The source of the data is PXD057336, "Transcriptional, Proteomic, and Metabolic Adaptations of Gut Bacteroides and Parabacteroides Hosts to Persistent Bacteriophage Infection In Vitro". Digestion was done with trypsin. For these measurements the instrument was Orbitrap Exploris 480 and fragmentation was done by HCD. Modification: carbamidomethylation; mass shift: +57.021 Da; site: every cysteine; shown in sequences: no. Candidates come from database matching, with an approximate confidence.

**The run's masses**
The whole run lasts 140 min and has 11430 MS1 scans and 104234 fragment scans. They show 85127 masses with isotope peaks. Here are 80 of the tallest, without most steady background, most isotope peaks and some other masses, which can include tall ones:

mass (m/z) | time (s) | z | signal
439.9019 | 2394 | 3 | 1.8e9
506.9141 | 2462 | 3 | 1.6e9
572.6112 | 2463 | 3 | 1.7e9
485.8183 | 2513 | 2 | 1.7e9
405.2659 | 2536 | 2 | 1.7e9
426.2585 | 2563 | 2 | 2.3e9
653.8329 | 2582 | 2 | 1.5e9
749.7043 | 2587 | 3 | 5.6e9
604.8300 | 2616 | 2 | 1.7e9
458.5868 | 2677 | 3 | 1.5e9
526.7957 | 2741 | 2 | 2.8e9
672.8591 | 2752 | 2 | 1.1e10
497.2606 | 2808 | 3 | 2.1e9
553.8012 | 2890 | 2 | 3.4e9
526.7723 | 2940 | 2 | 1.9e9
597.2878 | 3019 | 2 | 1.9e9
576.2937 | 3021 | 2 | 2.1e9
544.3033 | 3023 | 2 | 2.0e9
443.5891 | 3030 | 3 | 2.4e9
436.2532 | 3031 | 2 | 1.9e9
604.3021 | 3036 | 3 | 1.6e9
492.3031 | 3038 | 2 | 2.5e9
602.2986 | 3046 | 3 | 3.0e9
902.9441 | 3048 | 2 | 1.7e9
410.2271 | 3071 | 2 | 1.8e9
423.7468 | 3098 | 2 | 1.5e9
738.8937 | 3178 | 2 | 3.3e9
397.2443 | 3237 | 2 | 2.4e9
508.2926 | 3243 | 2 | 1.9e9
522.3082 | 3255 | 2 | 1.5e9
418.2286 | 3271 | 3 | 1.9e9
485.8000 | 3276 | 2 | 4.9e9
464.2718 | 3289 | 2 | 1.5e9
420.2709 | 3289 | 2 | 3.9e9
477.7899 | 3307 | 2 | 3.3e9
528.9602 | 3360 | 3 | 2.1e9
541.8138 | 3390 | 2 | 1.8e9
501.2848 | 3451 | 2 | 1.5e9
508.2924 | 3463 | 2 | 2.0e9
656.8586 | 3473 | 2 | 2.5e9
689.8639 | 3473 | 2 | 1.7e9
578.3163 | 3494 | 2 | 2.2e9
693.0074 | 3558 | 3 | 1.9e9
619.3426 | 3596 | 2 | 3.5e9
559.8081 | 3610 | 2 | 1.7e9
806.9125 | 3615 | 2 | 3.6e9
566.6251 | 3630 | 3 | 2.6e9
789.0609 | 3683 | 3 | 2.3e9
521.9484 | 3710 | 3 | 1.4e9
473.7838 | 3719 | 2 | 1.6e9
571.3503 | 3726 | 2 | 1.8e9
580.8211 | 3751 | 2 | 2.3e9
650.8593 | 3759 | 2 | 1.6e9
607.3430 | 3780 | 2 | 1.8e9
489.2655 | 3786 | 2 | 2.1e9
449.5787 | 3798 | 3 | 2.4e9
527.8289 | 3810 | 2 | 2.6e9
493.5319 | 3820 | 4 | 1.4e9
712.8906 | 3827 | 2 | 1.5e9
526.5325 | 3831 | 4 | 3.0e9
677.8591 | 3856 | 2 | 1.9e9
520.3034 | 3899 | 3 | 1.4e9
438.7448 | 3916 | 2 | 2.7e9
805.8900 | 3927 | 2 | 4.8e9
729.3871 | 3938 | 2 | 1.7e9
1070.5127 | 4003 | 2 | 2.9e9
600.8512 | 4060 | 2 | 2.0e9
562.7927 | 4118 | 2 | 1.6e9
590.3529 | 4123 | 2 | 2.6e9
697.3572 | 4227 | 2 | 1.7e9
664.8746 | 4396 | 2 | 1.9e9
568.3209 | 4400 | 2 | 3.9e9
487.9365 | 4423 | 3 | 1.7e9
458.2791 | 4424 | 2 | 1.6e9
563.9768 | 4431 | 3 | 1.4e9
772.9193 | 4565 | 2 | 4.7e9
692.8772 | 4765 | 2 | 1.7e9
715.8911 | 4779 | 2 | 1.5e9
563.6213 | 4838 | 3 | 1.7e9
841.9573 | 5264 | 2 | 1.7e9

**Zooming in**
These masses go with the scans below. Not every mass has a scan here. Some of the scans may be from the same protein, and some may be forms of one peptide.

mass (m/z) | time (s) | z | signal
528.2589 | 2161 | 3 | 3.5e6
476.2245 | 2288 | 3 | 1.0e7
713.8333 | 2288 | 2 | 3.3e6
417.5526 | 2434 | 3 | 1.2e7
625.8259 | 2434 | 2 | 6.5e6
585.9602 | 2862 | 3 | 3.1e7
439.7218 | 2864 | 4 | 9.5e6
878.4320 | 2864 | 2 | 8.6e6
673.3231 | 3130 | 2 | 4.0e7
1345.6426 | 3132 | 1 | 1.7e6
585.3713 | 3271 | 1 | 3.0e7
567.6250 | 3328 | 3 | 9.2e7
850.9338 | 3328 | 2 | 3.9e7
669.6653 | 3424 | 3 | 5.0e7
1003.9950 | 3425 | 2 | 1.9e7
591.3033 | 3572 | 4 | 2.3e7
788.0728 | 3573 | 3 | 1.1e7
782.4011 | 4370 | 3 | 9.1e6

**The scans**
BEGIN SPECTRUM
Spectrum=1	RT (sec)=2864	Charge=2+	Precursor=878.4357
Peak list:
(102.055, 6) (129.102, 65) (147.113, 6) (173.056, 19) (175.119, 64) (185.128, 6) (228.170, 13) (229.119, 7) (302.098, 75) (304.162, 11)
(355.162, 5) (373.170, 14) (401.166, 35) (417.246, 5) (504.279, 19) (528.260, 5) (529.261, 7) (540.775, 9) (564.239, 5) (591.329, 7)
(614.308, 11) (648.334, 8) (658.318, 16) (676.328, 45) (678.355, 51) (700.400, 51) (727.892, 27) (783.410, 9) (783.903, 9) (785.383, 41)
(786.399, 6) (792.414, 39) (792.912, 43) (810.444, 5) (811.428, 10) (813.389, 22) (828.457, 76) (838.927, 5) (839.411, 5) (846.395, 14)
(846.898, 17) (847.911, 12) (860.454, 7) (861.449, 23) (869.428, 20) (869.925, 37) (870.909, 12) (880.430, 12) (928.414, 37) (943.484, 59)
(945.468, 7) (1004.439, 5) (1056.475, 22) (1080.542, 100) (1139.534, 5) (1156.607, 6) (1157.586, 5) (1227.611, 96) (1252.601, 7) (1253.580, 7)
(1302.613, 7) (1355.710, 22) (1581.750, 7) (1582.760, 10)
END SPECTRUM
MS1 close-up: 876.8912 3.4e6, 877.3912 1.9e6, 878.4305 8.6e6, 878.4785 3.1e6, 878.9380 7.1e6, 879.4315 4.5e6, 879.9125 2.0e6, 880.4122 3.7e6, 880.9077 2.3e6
Assignments:
y1	175.119
y2	304.162
y3	417.246
y4	504.279
y6	700.400
y7	828.457
y8	943.484
y9	1080.542
y9^2	540.775
y10	1227.611
y10^2	614.308
y11	1355.710
y11^2	678.355
y12^2	727.892
y13^2	792.414
b2	173.056
b3	302.098
b4	401.166
b5	529.261
b6	676.328
b7	813.389
b8	928.414
b9	1056.475
b11	1252.601
b14	1581.750
y7-H2O	810.444
y7-NH3	811.428
y13-H2O^2	783.410
y13-NH3^2	783.903
b6-H2O	658.318
a4	373.170
a6	648.334
precursor-H2O^2	869.428
precursor-NH3^2	869.925
internal VK	228.170
internal EV	229.119
internal KFHD	528.260
Imm-E	102.055
y13^2 M+1	792.912
b14 M+1	1582.760
Candidate: GDEVKFHDQPVSIER (99%)
Protein: Pseudouridine synthase (rluB, A0A6N2XGV8, Bacteroides intestinalis)

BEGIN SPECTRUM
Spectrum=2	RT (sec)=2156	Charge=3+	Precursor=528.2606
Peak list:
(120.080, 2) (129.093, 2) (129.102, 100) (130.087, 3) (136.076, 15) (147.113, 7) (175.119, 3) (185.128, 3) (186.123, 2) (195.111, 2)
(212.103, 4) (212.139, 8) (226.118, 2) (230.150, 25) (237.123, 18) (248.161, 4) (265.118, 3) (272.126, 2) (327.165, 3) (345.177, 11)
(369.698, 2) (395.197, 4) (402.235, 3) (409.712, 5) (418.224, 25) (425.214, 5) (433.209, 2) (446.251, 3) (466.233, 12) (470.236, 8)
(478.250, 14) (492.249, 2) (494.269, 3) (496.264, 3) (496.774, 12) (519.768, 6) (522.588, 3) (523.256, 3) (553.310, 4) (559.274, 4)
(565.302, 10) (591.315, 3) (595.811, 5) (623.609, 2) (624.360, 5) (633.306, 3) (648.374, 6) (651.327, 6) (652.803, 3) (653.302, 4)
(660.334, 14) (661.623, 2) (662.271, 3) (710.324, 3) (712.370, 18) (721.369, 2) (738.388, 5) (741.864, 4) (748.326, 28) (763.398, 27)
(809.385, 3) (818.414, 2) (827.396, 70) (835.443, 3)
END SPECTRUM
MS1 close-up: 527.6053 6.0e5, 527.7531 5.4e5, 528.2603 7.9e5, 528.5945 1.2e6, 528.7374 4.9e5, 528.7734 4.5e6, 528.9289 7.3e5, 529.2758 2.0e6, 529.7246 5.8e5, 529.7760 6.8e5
Assignments:
y1	175.119
y3	425.214
y4	553.310
y6	738.388
y6^2	369.698
y7	835.443
y7^2	418.224
b4	470.236
b6	748.326
y6-NH3	721.369
y7-NH3	818.414
y7-NH3^2	409.712
b11-NH3^2	652.803
precursor-NH3^3	522.588
Imm-Y	136.076
b11-NH3^2 M+1	653.302
Candidate: RTPDYDPNAKYSR (99%)
Protein: Pseudouridine synthase (rluB, A0A6N2XGV8, Bacteroides intestinalis)
Looks chimeric with: TKDFVAM(ox)TK, charge 2, m/z 528.77; its peaks: y1 147.113, b2 230.150, y2 248.161, b3 345.177, y3 395.197, y4 466.233, b4 492.249, y5 565.302, b5 591.315, y6 712.370, b7 809.385, y7 827.396

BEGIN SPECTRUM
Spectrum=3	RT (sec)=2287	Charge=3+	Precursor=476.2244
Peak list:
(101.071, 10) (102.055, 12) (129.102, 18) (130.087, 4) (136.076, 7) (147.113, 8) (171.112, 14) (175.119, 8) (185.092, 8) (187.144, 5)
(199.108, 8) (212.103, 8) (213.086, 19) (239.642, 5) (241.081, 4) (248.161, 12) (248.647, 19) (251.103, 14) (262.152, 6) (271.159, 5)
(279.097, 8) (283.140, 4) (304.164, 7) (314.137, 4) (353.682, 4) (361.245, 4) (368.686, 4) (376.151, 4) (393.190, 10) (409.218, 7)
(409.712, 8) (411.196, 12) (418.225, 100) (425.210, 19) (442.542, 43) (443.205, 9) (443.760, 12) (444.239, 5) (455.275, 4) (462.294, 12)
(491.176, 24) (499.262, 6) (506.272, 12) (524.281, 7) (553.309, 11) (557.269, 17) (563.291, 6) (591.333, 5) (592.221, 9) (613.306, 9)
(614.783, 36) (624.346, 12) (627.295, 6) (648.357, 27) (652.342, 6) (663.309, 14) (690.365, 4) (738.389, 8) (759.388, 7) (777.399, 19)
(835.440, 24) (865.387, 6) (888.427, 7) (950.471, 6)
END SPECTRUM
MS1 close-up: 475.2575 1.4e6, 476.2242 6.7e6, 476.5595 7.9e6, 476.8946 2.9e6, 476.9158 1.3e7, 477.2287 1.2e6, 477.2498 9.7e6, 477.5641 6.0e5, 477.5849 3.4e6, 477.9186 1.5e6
Compared with scan 2, the neutral mass is about 156.11 Da lighter. Shared peaks include that scan's y1, y3, y4, y6, y7 and y7^2. Shifted by that mass: that scan's b6 to 592.221 (b5 here).
Assignments:
y1	175.119
y2	262.152
y3	425.210
y4	553.309
y5	624.346
y6	738.389
y7	835.440
y7^2	418.225
y8	950.471
y9^2	557.269
y10^2	614.783
y11^2	663.309
y11^3	442.542
b2	199.108
b3	314.137
b5	592.221
y5-NH3^2	304.164
y7-H2O^2	409.218
y7-NH3^2	409.712
a2	171.112
internal PD-CO	185.092
internal PN	212.103
internal PD	213.086
internal YS	251.103
internal DY	279.097
internal PNA	283.140
internal PDY	376.151
internal PDYD	491.176
Imm-Y	136.076
Candidate: TPDYDPNAKYSR (99%)
Protein: Pseudouridine synthase (rluB, A0A6N2XGV8, Bacteroides intestinalis)
Looks chimeric with: ATHTIQEGETLTK, charge 3, m/z 476.91; its peaks: y1 147.113, y2 248.161, y3 361.245, b4 411.196, y4 462.294, b5 524.281, y5 591.333, y6 648.357, b6 652.342, y7 777.399

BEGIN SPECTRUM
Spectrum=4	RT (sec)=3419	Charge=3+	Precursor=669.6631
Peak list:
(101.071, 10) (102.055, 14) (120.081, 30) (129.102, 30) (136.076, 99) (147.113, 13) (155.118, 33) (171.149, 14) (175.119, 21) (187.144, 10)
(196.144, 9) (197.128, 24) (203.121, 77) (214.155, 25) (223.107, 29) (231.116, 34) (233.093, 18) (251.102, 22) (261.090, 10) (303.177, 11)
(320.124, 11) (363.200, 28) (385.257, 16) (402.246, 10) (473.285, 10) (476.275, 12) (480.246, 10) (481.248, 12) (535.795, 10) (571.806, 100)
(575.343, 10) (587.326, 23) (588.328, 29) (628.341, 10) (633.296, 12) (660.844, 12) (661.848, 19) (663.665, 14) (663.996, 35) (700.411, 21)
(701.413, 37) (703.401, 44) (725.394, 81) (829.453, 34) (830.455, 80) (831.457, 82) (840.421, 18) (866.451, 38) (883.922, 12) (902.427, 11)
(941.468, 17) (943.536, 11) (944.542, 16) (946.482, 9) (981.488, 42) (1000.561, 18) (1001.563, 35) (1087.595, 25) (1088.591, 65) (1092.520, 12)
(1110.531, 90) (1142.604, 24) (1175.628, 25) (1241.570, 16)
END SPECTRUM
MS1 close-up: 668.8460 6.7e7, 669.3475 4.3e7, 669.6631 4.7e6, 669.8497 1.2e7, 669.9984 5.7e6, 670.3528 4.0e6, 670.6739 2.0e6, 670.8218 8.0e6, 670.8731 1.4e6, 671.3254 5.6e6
Assignments:
y1	175.119
y3	385.257
y5	628.341
y6	725.394
y6^2	363.200
y7	840.421
y8	941.468
b7-NH3	902.427
a1	101.071
a2	214.155
precursor-H2O^3	663.665
precursor-NH3^3	663.996
Imm-E	102.055
Imm-F	120.081
Imm-Y	136.076
Candidate: QIEYKEQFTDPNEPIR (90%)
Protein: Pseudouridine synthase (rluB, A0A6N2XGV8, Bacteroides intestinalis)
Looks chimeric with: YSSGIELNAVQR, charge 2, m/z 668.84; its peaks: b2 251.102, y2 303.177, y3 402.246, y4 473.285, y5 587.326, y6 700.411, y7 829.453

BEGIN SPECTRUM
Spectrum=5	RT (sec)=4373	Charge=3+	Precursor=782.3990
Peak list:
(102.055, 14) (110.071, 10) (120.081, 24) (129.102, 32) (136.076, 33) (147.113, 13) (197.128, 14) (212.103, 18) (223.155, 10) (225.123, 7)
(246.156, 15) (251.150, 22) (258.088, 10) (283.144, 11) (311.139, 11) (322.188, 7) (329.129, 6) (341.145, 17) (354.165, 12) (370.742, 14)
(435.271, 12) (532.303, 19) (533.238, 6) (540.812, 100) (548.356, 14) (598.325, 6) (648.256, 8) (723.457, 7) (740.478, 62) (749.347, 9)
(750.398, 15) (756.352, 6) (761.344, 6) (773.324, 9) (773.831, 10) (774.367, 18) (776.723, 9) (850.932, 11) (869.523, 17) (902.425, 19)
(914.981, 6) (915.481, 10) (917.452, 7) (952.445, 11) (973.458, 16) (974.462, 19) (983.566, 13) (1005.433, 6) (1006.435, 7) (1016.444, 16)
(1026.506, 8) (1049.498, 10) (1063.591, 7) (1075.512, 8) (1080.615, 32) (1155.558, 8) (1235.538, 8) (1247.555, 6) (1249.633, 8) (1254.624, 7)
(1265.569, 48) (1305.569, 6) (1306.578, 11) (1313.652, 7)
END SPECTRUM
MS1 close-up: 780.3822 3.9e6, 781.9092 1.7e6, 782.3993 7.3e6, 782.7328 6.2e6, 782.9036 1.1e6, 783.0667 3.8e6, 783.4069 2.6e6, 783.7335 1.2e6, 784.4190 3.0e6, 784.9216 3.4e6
Assignments:
y1	147.113
y6	740.478
y6^2	370.742
y7	869.523
y8	983.566
y9	1080.615
y9^2	540.812
y10^2	598.325
y14^2	850.932
y15^2	914.981
b2	225.123
b3	354.165
b6	774.367
b7	902.425
b8	1049.498
b10	1265.569
y1-H2O	129.102
y6-NH3	723.457
y9-NH3	1063.591
y9-NH3^2	532.303
b6-H2O	756.352
b10-H2O	1247.555
a2	197.128
precursor-NH3^3	776.723
internal PN	212.103
internal PNE	341.145
Imm-E	102.055
Imm-F	120.081
Imm-Y	136.076
y15^2 M+1	915.481
Candidate: (pyro)-QIEYKEQFTDPNEPIRLNK (99%)
Protein: Pseudouridine synthase (rluB, A0A6N2XGV8, Bacteroides intestinalis)
Looks chimeric with: HLALLPYVTDM(ox)M(ox)K, charge 2, m/z 782.40; its peaks: b2 251.150, b3 322.188, b4 435.271, b5 548.356, y8 1016.444, y11 1313.652

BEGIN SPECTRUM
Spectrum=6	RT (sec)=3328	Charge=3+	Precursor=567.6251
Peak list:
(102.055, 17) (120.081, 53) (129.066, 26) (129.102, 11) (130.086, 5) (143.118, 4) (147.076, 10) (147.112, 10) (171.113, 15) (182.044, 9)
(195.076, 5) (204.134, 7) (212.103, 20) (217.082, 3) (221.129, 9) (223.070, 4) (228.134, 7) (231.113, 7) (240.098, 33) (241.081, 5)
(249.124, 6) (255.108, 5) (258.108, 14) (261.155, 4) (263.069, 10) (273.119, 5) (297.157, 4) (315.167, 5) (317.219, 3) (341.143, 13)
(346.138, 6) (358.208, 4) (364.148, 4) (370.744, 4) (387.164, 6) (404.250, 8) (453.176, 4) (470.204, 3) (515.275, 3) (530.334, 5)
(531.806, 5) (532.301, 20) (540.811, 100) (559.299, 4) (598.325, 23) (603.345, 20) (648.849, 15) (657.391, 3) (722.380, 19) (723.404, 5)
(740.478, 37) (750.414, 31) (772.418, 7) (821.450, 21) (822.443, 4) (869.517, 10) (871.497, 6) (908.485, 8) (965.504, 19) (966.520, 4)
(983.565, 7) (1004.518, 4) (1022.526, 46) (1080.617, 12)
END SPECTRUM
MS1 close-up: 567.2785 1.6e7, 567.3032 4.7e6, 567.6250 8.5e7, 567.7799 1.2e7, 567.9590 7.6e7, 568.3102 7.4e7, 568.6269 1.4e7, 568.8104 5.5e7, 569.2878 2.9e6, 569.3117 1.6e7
Relative to scan 5, this peptide measures about 644.32 Da lighter. Recurring here: that scan's y1, y6, y6^2, y7, y8, y9, y9^2 and y10^2. Shifted by that mass: that scan's b7 to 258.108 (b2 here).
Assignments:
y1	147.112
y2	261.155
y4	530.334
y6	740.478
y6^2	370.744
y7	869.517
y8	983.565
y9	1080.617
y9^2	540.811
y10^2	598.325
y11^2	648.849
y12^2	722.380
b2	258.108
y1-H2O	129.102
y1-NH3	130.086
y9-H2O^2	531.806
y9-NH3^2	532.301
b2-H2O	240.098
b2-NH3	241.081
b3-H2O	387.164
a1	102.055
internal PN	212.103
internal TD	217.082
internal FT-CO	221.129
internal FT-H2O	231.113
internal FT	249.124
internal PNE	341.143
internal FTD-H2O	346.138
internal FTD	364.148
Imm-F	120.081
Candidate: EQFTDPNEPIRLNK (99%)
Protein: Pseudouridine synthase (rluB, A0A6N2XGV8, Bacteroides intestinalis)
Looks chimeric with: LGGSAFAQSLGK, charge 2, m/z 568.31; its peaks: b2 171.113, y2 204.134, b3 228.134, b4 315.167, y3 317.219, y4 404.250, y6 603.345, y7 750.414, y8 821.450, y9 908.485, y10 965.504, y11 1022.526

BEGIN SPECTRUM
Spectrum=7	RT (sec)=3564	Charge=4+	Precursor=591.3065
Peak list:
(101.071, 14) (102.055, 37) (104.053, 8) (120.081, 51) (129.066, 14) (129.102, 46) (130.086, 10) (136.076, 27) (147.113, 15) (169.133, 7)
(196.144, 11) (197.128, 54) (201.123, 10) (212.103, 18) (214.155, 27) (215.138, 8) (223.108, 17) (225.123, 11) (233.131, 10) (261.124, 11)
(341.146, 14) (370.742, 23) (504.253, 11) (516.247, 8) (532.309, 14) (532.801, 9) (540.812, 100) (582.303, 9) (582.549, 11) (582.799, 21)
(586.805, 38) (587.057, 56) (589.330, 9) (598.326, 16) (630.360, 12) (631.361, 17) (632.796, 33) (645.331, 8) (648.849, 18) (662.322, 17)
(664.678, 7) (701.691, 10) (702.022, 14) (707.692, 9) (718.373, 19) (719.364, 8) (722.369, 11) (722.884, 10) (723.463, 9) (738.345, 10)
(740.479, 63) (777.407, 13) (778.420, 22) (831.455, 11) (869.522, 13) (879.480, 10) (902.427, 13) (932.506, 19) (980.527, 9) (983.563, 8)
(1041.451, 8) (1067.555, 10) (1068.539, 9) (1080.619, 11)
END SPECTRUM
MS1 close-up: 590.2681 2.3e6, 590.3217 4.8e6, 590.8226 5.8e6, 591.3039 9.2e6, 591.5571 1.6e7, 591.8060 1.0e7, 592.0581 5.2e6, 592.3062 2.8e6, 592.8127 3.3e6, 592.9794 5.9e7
Relative to scan 5, this peptide measures about 17.02 Da heavier. Shared peaks include scan 5's y1, y6, y6^2, y7, y8, y9, y9^2 and y10^2.
Assignments:
y1	147.113
y6	740.479
y6^2	370.742
y7	869.522
y8	983.563
y9	1080.619
y9^2	540.812
y10^2	598.326
y11^2	648.849
y16^3	664.678
y17^3	707.692
y1-H2O	129.102
y1-NH3	130.086
y13-H2O^2	777.407
b2-NH3	225.123
b4-H2O	516.247
b7-NH3	902.427
b10-H2O^2	632.796
b12-H2O^2	738.345
a1	101.071
a2	214.155
precursor-H2O^4	586.805
internal PN	212.103
internal PNE	341.146
Imm-E	102.055
Imm-F	120.081
Imm-Y	136.076
precursor-H2O^4 M+1	587.057
Candidate: QIEYKEQFTDPNEPIRLNK (99%)
Protein: Pseudouridine synthase (rluB, A0A6N2XGV8, Bacteroides intestinalis)
Looks chimeric with: SYTIETIAER, charge 2, m/z 591.80; its peaks: y5 589.330, y6 718.373, y7 831.455, y8 932.506

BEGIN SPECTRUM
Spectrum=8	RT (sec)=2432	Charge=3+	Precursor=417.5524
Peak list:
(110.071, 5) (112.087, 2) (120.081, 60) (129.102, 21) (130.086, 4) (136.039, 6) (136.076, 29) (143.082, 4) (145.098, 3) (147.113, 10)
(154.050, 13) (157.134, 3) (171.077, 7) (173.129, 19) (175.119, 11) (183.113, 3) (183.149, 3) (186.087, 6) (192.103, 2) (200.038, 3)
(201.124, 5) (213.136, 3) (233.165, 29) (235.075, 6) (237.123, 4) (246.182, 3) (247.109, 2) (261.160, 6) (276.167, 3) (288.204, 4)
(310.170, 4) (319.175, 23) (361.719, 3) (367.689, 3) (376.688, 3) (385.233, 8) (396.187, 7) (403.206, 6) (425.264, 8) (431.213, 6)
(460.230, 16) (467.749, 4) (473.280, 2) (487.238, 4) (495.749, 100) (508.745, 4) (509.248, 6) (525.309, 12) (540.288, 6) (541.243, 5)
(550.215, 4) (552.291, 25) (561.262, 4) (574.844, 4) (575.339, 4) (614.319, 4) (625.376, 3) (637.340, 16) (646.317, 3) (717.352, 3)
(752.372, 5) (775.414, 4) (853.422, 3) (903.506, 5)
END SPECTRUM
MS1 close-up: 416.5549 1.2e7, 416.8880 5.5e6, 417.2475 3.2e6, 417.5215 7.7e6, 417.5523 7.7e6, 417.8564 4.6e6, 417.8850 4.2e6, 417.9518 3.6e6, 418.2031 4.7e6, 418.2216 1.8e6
Assignments:
y1	175.119
y6^2	367.689
y7^2	403.206
y8^2	460.230
y9^2	495.749
y10^2	552.291
b2	261.160
y4-NH3	561.262
y6-NH3	717.352
y9-NH3^2	487.238
a2	233.165
internal AN	186.087
Imm-R-NH3	112.087
Imm-F	120.081
Candidate: FLANAGVCSRR (99%)
Protein: Pseudouridine synthase (rluB, A0A6N2XGV8, Bacteroides intestinalis)
Looks chimeric with: SM(ox)YTDPDHLR, charge 3, m/z 417.52; its peaks: b2 235.075, y2 288.204, y3 425.264, y4 540.288, y5 637.340, y6 752.372

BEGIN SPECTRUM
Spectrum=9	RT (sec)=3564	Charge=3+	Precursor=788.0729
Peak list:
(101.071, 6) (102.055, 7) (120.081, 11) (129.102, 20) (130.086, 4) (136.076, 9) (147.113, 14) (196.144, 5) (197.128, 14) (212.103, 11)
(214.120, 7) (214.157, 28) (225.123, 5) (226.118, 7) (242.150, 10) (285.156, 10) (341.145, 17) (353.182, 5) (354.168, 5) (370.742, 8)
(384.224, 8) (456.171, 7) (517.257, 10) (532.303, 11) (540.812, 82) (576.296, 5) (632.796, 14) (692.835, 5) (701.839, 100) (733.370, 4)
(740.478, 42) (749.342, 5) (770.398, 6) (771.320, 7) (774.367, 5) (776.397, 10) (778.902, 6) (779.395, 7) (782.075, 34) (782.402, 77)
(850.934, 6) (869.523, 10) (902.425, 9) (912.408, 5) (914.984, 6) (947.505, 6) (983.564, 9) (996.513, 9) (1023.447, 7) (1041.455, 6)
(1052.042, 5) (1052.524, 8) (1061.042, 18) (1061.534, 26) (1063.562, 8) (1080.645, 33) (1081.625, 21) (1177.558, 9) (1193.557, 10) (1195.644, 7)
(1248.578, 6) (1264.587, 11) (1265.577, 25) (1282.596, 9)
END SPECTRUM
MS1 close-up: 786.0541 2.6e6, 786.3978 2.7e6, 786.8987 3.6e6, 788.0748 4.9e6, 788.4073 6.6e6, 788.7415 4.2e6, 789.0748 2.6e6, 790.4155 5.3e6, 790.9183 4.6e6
The same neutral mass as scan 7, at another charge and at about the same time. Shared peaks include that scan's y1, y6, y6^2, y7, y8 and y9^2.
Assignments:
y1	147.113
y6	740.478
y6^2	370.742
y7	869.523
y8	983.564
y9^2	540.812
y10	1195.644
y14^2	850.934
y15^2	914.984
y16^2	996.513
y17^2	1061.042
b2	242.150
b10	1282.596
y1-H2O	129.102
y1-NH3	130.086
y9-NH3^2	532.303
y17-NH3^2	1052.524
b2-NH3	225.123
b3-H2O	353.182
b3-NH3	354.168
b6-NH3	774.367
b7-NH3	902.425
b10-H2O	1264.587
b10-NH3	1265.577
b10-H2O^2	632.796
a1	101.071
a2	214.157
precursor-H2O^3	782.075
precursor-NH3^3	782.402
internal PN	212.103
internal PNE	341.145
internal DPNE	456.171
Imm-E	102.055
Imm-F	120.081
Imm-Y	136.076
y17^2 M+1	1061.534
Candidate: QIEYKEQFTDPNEPIRLNK (99%)
Protein: Pseudouridine synthase (rluB, A0A6N2XGV8, Bacteroides intestinalis)

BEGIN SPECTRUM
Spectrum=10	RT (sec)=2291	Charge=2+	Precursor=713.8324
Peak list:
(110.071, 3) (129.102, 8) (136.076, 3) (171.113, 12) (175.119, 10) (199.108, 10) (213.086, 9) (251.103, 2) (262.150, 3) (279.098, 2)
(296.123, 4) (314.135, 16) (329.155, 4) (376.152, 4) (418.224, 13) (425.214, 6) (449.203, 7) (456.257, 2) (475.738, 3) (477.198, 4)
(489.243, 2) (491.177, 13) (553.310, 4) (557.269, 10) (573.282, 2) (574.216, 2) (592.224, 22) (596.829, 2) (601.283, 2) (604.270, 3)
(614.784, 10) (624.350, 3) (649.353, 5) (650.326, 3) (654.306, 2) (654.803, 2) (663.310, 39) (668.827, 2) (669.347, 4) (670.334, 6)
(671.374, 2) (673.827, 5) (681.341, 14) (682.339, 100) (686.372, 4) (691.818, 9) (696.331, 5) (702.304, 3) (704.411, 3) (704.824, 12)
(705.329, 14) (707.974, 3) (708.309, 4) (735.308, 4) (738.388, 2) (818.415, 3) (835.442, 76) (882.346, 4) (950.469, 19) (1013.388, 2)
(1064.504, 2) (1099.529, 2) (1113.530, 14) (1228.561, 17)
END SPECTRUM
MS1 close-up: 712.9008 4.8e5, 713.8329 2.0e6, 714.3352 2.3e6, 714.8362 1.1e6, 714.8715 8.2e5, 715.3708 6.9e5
The same neutral mass as scan 3, in a different charge state and at about the same time. Recurring here: that scan's y5, y6, y7, y7^2, y8, y9^2, y10^2 and y11^2.
Assignments:
y1	175.119
y2	262.150
y3	425.214
y4	553.310
y5	624.350
y6	738.388
y7	835.442
y7^2	418.224
y8	950.469
y8^2	475.738
y9	1113.530
y9^2	557.269
y10	1228.561
y10^2	614.784
y11^2	663.310
b2	199.108
b3	314.135
b4	477.198
b5	592.224
y7-NH3	818.415
y11-H2O^2	654.306
b3-H2O	296.123
b5-H2O	574.216
a2	171.113
a4	449.203
precursor-H2O^2	704.824
internal PD	213.086
internal YS	251.103
internal DY	279.098
internal PDY	376.152
internal PDYD	491.177
Imm-Y	136.076
y11-H2O^2 M+1	654.803
precursor-H2O^2 M+1	705.329
Candidate: TPDYDPNAKYSR (99%)
Protein: Pseudouridine synthase (rluB, A0A6N2XGV8, Bacteroides intestinalis)

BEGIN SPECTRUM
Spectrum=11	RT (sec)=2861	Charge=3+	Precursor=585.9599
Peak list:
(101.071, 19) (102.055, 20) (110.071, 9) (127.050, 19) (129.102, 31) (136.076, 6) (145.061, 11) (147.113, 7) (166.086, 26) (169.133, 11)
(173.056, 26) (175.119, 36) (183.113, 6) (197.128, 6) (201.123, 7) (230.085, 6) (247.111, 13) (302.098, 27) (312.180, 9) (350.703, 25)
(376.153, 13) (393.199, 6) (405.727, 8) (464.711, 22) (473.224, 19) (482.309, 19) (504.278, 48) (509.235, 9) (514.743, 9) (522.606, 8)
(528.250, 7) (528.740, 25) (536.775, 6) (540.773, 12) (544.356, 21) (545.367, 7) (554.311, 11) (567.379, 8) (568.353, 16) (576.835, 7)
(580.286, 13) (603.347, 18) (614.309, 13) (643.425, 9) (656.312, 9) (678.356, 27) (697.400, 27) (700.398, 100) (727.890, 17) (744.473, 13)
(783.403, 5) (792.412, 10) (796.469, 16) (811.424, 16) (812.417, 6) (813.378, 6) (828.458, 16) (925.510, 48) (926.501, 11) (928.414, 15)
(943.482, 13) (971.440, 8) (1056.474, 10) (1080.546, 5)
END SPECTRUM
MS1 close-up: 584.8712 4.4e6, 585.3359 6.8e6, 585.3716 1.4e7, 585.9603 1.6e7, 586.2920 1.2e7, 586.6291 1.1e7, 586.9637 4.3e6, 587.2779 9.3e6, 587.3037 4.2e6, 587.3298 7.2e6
Same neutral mass as scan 1, at another charge and at about the same time. The peaks in common include that scan's y7, y8, y9, y9^2, y10^2, y11^2, y12^2 and y13^2.
Assignments:
y1	175.119
y4	504.278
y5	603.347
y6	700.398
y6^2	350.703
y7	828.458
y8	943.482
y9	1080.546
y9^2	540.773
y10^2	614.309
y11^2	678.356
y12^2	727.890
y13^2	792.412
b2	173.056
b3	302.098
b8	928.414
b8^2	464.711
b9	1056.474
b9^2	528.740
y7-NH3	811.424
y7-H2O^2	405.727
y13-H2O^2	783.403
a2	145.061
precursor-NH3^3	580.286
internal PV-CO	169.133
internal SI-H2O	183.113
internal PV	197.128
internal SI	201.123
Imm-Q	101.071
Imm-E	102.055
Imm-H	110.071
Candidate: GDEVKFHDQPVSIER (99%)
Protein: Pseudouridine synthase (rluB, A0A6N2XGV8, Bacteroides intestinalis)
Looks chimeric with: VM(ox)EVSQPPIR, charge 2, m/z 586.31; its peaks: b2 247.111, b3 376.153, y4 482.309, y6 697.400, y7 796.469, y8 925.510

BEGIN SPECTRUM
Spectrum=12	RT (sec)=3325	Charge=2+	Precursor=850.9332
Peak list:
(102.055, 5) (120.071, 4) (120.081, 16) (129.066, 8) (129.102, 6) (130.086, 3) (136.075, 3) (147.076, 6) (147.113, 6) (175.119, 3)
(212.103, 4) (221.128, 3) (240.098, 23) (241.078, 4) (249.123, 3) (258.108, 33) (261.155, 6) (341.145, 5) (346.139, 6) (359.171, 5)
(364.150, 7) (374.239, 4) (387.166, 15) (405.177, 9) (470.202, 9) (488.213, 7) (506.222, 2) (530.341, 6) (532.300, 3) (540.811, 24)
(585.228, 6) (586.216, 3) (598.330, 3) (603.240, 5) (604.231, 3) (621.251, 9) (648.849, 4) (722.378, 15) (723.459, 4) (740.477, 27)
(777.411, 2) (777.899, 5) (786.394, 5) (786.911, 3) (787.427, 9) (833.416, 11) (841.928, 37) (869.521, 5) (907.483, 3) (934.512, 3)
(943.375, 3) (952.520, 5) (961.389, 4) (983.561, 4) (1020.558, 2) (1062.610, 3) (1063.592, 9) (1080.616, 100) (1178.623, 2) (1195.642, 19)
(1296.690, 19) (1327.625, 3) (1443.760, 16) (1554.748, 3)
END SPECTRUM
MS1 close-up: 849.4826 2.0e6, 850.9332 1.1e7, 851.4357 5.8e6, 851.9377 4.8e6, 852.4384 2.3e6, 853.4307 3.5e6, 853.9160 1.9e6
Same neutral mass as scan 6, at another charge and at about the same time. The peaks in common include scan 6's y6, y7, y8, y9, y9^2, y10^2, y11^2 and y12^2.
Assignments:
y1	147.113
y2	261.155
y3	374.239
y4	530.341
y6	740.477
y7	869.521
y8	983.561
y9	1080.616
y9^2	540.811
y10	1195.642
y10^2	598.330
y11	1296.690
y11^2	648.849
y12	1443.760
y12^2	722.378
b2	258.108
b3	405.177
b4	506.222
b5	621.251
b8	961.389
b11	1327.625
b13	1554.748
y1-H2O	129.102
y1-NH3	130.086
y9-H2O	1062.610
y9-NH3	1063.592
y9-NH3^2	532.300
y10-NH3	1178.623
y13-H2O^2	777.411
y13-NH3^2	777.899
b2-H2O	240.098
b3-H2O	387.166
b4-H2O	488.213
b5-H2O	603.240
b8-H2O	943.375
a1	102.055
precursor-H2O^2	841.928
internal PN	212.103
internal FT-CO	221.128
internal FT	249.123
internal PNE	341.145
internal FTD-H2O	346.139
internal FTD	364.150
Imm-F	120.081
Candidate: EQFTDPNEPIRLNK (99%)
Protein: Pseudouridine synthase (rluB, A0A6N2XGV8, Bacteroides intestinalis)

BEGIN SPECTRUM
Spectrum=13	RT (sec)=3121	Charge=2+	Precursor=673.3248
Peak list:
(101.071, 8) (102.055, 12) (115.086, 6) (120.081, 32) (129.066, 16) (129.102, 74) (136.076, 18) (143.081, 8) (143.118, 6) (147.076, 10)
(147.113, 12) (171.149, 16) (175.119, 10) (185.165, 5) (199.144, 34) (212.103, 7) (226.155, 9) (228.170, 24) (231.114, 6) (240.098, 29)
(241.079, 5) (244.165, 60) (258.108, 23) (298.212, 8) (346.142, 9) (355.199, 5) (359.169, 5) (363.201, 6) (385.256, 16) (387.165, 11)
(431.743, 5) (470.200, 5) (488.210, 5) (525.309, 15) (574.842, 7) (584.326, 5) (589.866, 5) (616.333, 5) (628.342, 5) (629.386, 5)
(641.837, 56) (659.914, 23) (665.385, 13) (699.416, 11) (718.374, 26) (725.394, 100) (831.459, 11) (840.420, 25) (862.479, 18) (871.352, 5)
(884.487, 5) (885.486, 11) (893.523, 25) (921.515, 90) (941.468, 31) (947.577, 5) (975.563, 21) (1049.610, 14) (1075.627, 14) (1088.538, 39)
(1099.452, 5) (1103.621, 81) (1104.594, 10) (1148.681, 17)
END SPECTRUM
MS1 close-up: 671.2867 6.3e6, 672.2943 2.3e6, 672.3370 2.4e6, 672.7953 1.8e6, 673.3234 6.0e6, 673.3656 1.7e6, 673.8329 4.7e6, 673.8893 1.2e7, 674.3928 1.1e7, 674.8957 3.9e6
Relative to scan 12, this peptide measures about 355.22 Da lighter. Recurring here: scan 12's b2. Shifted by that mass, divided by the ion's charge: scan 12's y4 to 175.119 (y1 here), y6 to 385.256 (y3 here), y8 to 628.342 (y5 here), y9 to 725.394 (y6 here), y9^2 to 363.201 (y6^2 here).
Assignments:
y1	175.119
y3	385.256
y5	628.342
y6	725.394
y6^2	363.201
y7	840.420
y8	941.468
y9	1088.538
b2	258.108
b2-H2O	240.098
b2-NH3	241.079
b3-H2O	387.165
b4-H2O	488.210
a1	102.055
Imm-Q	101.071
Imm-F	120.081
Candidate: EQFTDPNEPIR (99%)
Protein: Pseudouridine synthase (rluB, A0A6N2XGV8, Bacteroides intestinalis)

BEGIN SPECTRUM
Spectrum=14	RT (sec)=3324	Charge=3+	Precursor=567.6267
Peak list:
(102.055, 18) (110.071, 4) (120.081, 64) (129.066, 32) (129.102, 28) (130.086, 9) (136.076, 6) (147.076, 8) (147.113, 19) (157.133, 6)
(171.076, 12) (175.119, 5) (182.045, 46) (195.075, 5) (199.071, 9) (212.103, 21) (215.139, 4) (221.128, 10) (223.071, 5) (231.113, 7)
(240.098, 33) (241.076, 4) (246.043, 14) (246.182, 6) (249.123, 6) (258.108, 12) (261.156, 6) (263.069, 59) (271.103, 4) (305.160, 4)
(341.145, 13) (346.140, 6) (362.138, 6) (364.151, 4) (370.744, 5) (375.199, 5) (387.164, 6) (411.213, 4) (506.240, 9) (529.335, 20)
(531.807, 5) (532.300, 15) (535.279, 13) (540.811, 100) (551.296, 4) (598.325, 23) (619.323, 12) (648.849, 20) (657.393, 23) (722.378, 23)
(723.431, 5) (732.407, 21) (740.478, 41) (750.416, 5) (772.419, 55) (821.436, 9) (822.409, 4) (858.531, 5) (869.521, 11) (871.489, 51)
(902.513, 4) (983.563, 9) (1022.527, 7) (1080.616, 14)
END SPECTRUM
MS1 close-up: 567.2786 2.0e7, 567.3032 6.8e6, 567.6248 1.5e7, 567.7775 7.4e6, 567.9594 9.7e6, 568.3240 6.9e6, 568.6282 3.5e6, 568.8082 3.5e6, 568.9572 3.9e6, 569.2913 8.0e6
The same precursor as scan 6 and at about the same time. The peaks in common include that scan's y6^2, y7, y8, y9, y9^2, y10^2, y11^2 and y12^2.
Assignments:
y1	147.113
y2	261.156
y6	740.478
y6^2	370.744
y7	869.521
y8	983.563
y9	1080.616
y9^2	540.811
y10^2	598.325
y11^2	648.849
y12^2	722.378
b2	258.108
y1-H2O	129.102
y1-NH3	130.086
y9-H2O^2	531.807
y9-NH3^2	532.300
b2-H2O	240.098
b3-H2O	387.164
a1	102.055
internal PN	212.103
internal FT-CO	221.128
internal FT-H2O	231.113
internal FT	249.123
internal PNE	341.145
internal FTD-H2O	346.140
internal FTD	364.151
Imm-F	120.081
Candidate: EQFTDPNEPIRLNK (99%)
Protein: Pseudouridine synthase (rluB, A0A6N2XGV8, Bacteroides intestinalis)
Looks chimeric with: DM(ox)VDGAPSVVK, charge 2, m/z 567.28; its peaks: y2 246.182, b2 263.069, b3 362.138, y5 529.335, y7 657.393, y8 772.419, y9 871.489

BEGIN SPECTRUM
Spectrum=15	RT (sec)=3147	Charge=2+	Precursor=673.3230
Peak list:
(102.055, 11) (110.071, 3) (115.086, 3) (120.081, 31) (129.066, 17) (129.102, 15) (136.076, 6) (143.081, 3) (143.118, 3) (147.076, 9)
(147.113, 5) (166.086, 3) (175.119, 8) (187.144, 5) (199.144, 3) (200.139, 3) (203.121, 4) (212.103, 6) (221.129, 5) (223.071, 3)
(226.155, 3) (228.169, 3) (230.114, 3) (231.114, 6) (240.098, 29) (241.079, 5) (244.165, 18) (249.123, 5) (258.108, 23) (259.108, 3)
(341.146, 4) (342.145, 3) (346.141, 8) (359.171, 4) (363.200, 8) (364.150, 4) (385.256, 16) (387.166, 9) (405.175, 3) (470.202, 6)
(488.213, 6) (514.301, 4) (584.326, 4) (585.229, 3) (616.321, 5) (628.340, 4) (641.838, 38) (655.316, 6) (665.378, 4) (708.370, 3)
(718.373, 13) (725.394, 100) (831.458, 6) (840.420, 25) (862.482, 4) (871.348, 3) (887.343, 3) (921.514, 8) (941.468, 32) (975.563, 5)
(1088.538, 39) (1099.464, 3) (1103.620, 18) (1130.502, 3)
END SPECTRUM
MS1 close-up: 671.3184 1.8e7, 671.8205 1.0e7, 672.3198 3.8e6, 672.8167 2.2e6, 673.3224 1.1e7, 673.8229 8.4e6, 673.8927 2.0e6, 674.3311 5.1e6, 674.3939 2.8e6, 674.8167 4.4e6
Same precursor as scan 13 and at about the same time. Recurring here: scan 13's y1, y3, y5, y6, y6^2, y7, y8 and y9.
Assignments:
y1	175.119
y3	385.256
y4	514.301
y5	628.340
y6	725.394
y6^2	363.200
y7	840.420
y8	941.468
y9	1088.538
b2	258.108
b3	405.175
y6-NH3	708.370
b2-H2O	240.098
b2-NH3	241.079
b3-H2O	387.166
b4-H2O	488.213
a1	102.055
a2	230.114
internal PN	212.103
internal FT-CO	221.129
internal FT-H2O	231.114
internal FT	249.123
internal PNE	341.146
internal FTD-H2O	346.141
internal FTD	364.150
Imm-F	120.081
Candidate: EQFTDPNEPIR (99%)
Protein: Pseudouridine synthase (rluB, A0A6N2XGV8, Bacteroides intestinalis)

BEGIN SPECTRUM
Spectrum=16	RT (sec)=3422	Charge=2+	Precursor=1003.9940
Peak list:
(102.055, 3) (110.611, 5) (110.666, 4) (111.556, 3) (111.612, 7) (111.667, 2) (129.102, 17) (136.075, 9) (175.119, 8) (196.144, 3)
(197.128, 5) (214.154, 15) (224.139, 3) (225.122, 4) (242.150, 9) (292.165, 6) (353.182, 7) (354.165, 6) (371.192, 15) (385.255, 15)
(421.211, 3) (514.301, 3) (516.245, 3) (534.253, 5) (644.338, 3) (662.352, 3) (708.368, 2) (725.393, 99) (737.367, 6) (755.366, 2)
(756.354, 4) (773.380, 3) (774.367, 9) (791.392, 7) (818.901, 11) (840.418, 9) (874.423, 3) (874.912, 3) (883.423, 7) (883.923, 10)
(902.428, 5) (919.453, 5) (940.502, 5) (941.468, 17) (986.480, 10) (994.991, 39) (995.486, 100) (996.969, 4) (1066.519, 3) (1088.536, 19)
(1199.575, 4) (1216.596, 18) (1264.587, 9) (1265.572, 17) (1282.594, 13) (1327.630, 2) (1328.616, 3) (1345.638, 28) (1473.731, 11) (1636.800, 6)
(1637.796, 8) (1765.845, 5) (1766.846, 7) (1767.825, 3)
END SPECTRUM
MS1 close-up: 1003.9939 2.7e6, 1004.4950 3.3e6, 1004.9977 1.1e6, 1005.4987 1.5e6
The same neutral mass as scan 4, in a different charge state and at about the same time. Recurring here: scan 4's y1, y3, y6, y7 and y8.
Assignments:
y1	175.119
y3	385.255
y4	514.301
y6	725.393
y7	840.418
y8	941.468
y9	1088.536
y10	1216.596
y11	1345.638
y12	1473.731
y12^2	737.367
y13	1636.800
y13^2	818.901
y14	1765.845
y14^2	883.423
b2	242.150
b3	371.192
b4	534.253
b5	662.352
b6	791.392
b7	919.453
b8	1066.519
b10	1282.594
y6-NH3	708.368
y10-NH3	1199.575
y11-H2O	1327.630
y11-NH3	1328.616
y14-H2O^2	874.423
y14-NH3^2	874.912
b2-H2O	224.139
b2-NH3	225.122
b3-H2O	353.182
b3-NH3	354.165
b4-H2O	516.245
b5-H2O	644.338
b6-H2O	773.380
b6-NH3	774.367
b7-NH3	902.428
b10-H2O	1264.587
b10-NH3	1265.572
a2	214.154
precursor-H2O^2	994.991
precursor-NH3^2	995.486
internal YK	292.165
internal EYK	421.211
Imm-E	102.055
Imm-Y	136.075
y14^2 M+1	883.923
y13 M+1	1637.796
y14 M+1	1766.846
Candidate: QIEYKEQFTDPNEPIR (99%)
Protein: Pseudouridine synthase (rluB, A0A6N2XGV8, Bacteroides intestinalis)

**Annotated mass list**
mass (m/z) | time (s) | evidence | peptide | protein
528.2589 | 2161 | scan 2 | RTPDYDPNAKYSR | rluB
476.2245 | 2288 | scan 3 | TPDYDPNAKYSR | rluB
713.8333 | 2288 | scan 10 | TPDYDPNAKYSR | rluB
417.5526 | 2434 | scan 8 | FLANAGVCSRR | rluB
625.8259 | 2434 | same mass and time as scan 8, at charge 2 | FLANAGVCSRR | rluB
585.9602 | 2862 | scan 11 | GDEVKFHDQPVSIER | rluB
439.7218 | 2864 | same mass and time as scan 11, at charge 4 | GDEVKFHDQPVSIER | rluB
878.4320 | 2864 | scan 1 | GDEVKFHDQPVSIER | rluB
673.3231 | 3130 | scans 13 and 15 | EQFTDPNEPIR | rluB
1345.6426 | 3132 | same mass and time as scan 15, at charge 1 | EQFTDPNEPIR | rluB
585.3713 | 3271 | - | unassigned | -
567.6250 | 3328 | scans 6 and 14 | EQFTDPNEPIRLNK | rluB
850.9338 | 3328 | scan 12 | EQFTDPNEPIRLNK | rluB
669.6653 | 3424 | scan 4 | QIEYKEQFTDPNEPIR | rluB
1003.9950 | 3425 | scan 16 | QIEYKEQFTDPNEPIR | rluB
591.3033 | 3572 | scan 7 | QIEYKEQFTDPNEPIRLNK | rluB
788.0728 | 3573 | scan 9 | QIEYKEQFTDPNEPIRLNK | rluB
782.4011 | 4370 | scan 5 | (pyro)-QIEYKEQFTDPNEPIRLNK | rluB

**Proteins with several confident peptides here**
- Scans 1, 2, 3, 4, 5, 6, 7, 8, 9, 10, 11, 12, 13, 14, 15 and 16: 8 peptides of Pseudouridine synthase (rluB, A0A6N2XGV8, Bacteroides intestinalis). These scans cover residues 220-232, 235-264 and 292-306 of its 484 residues.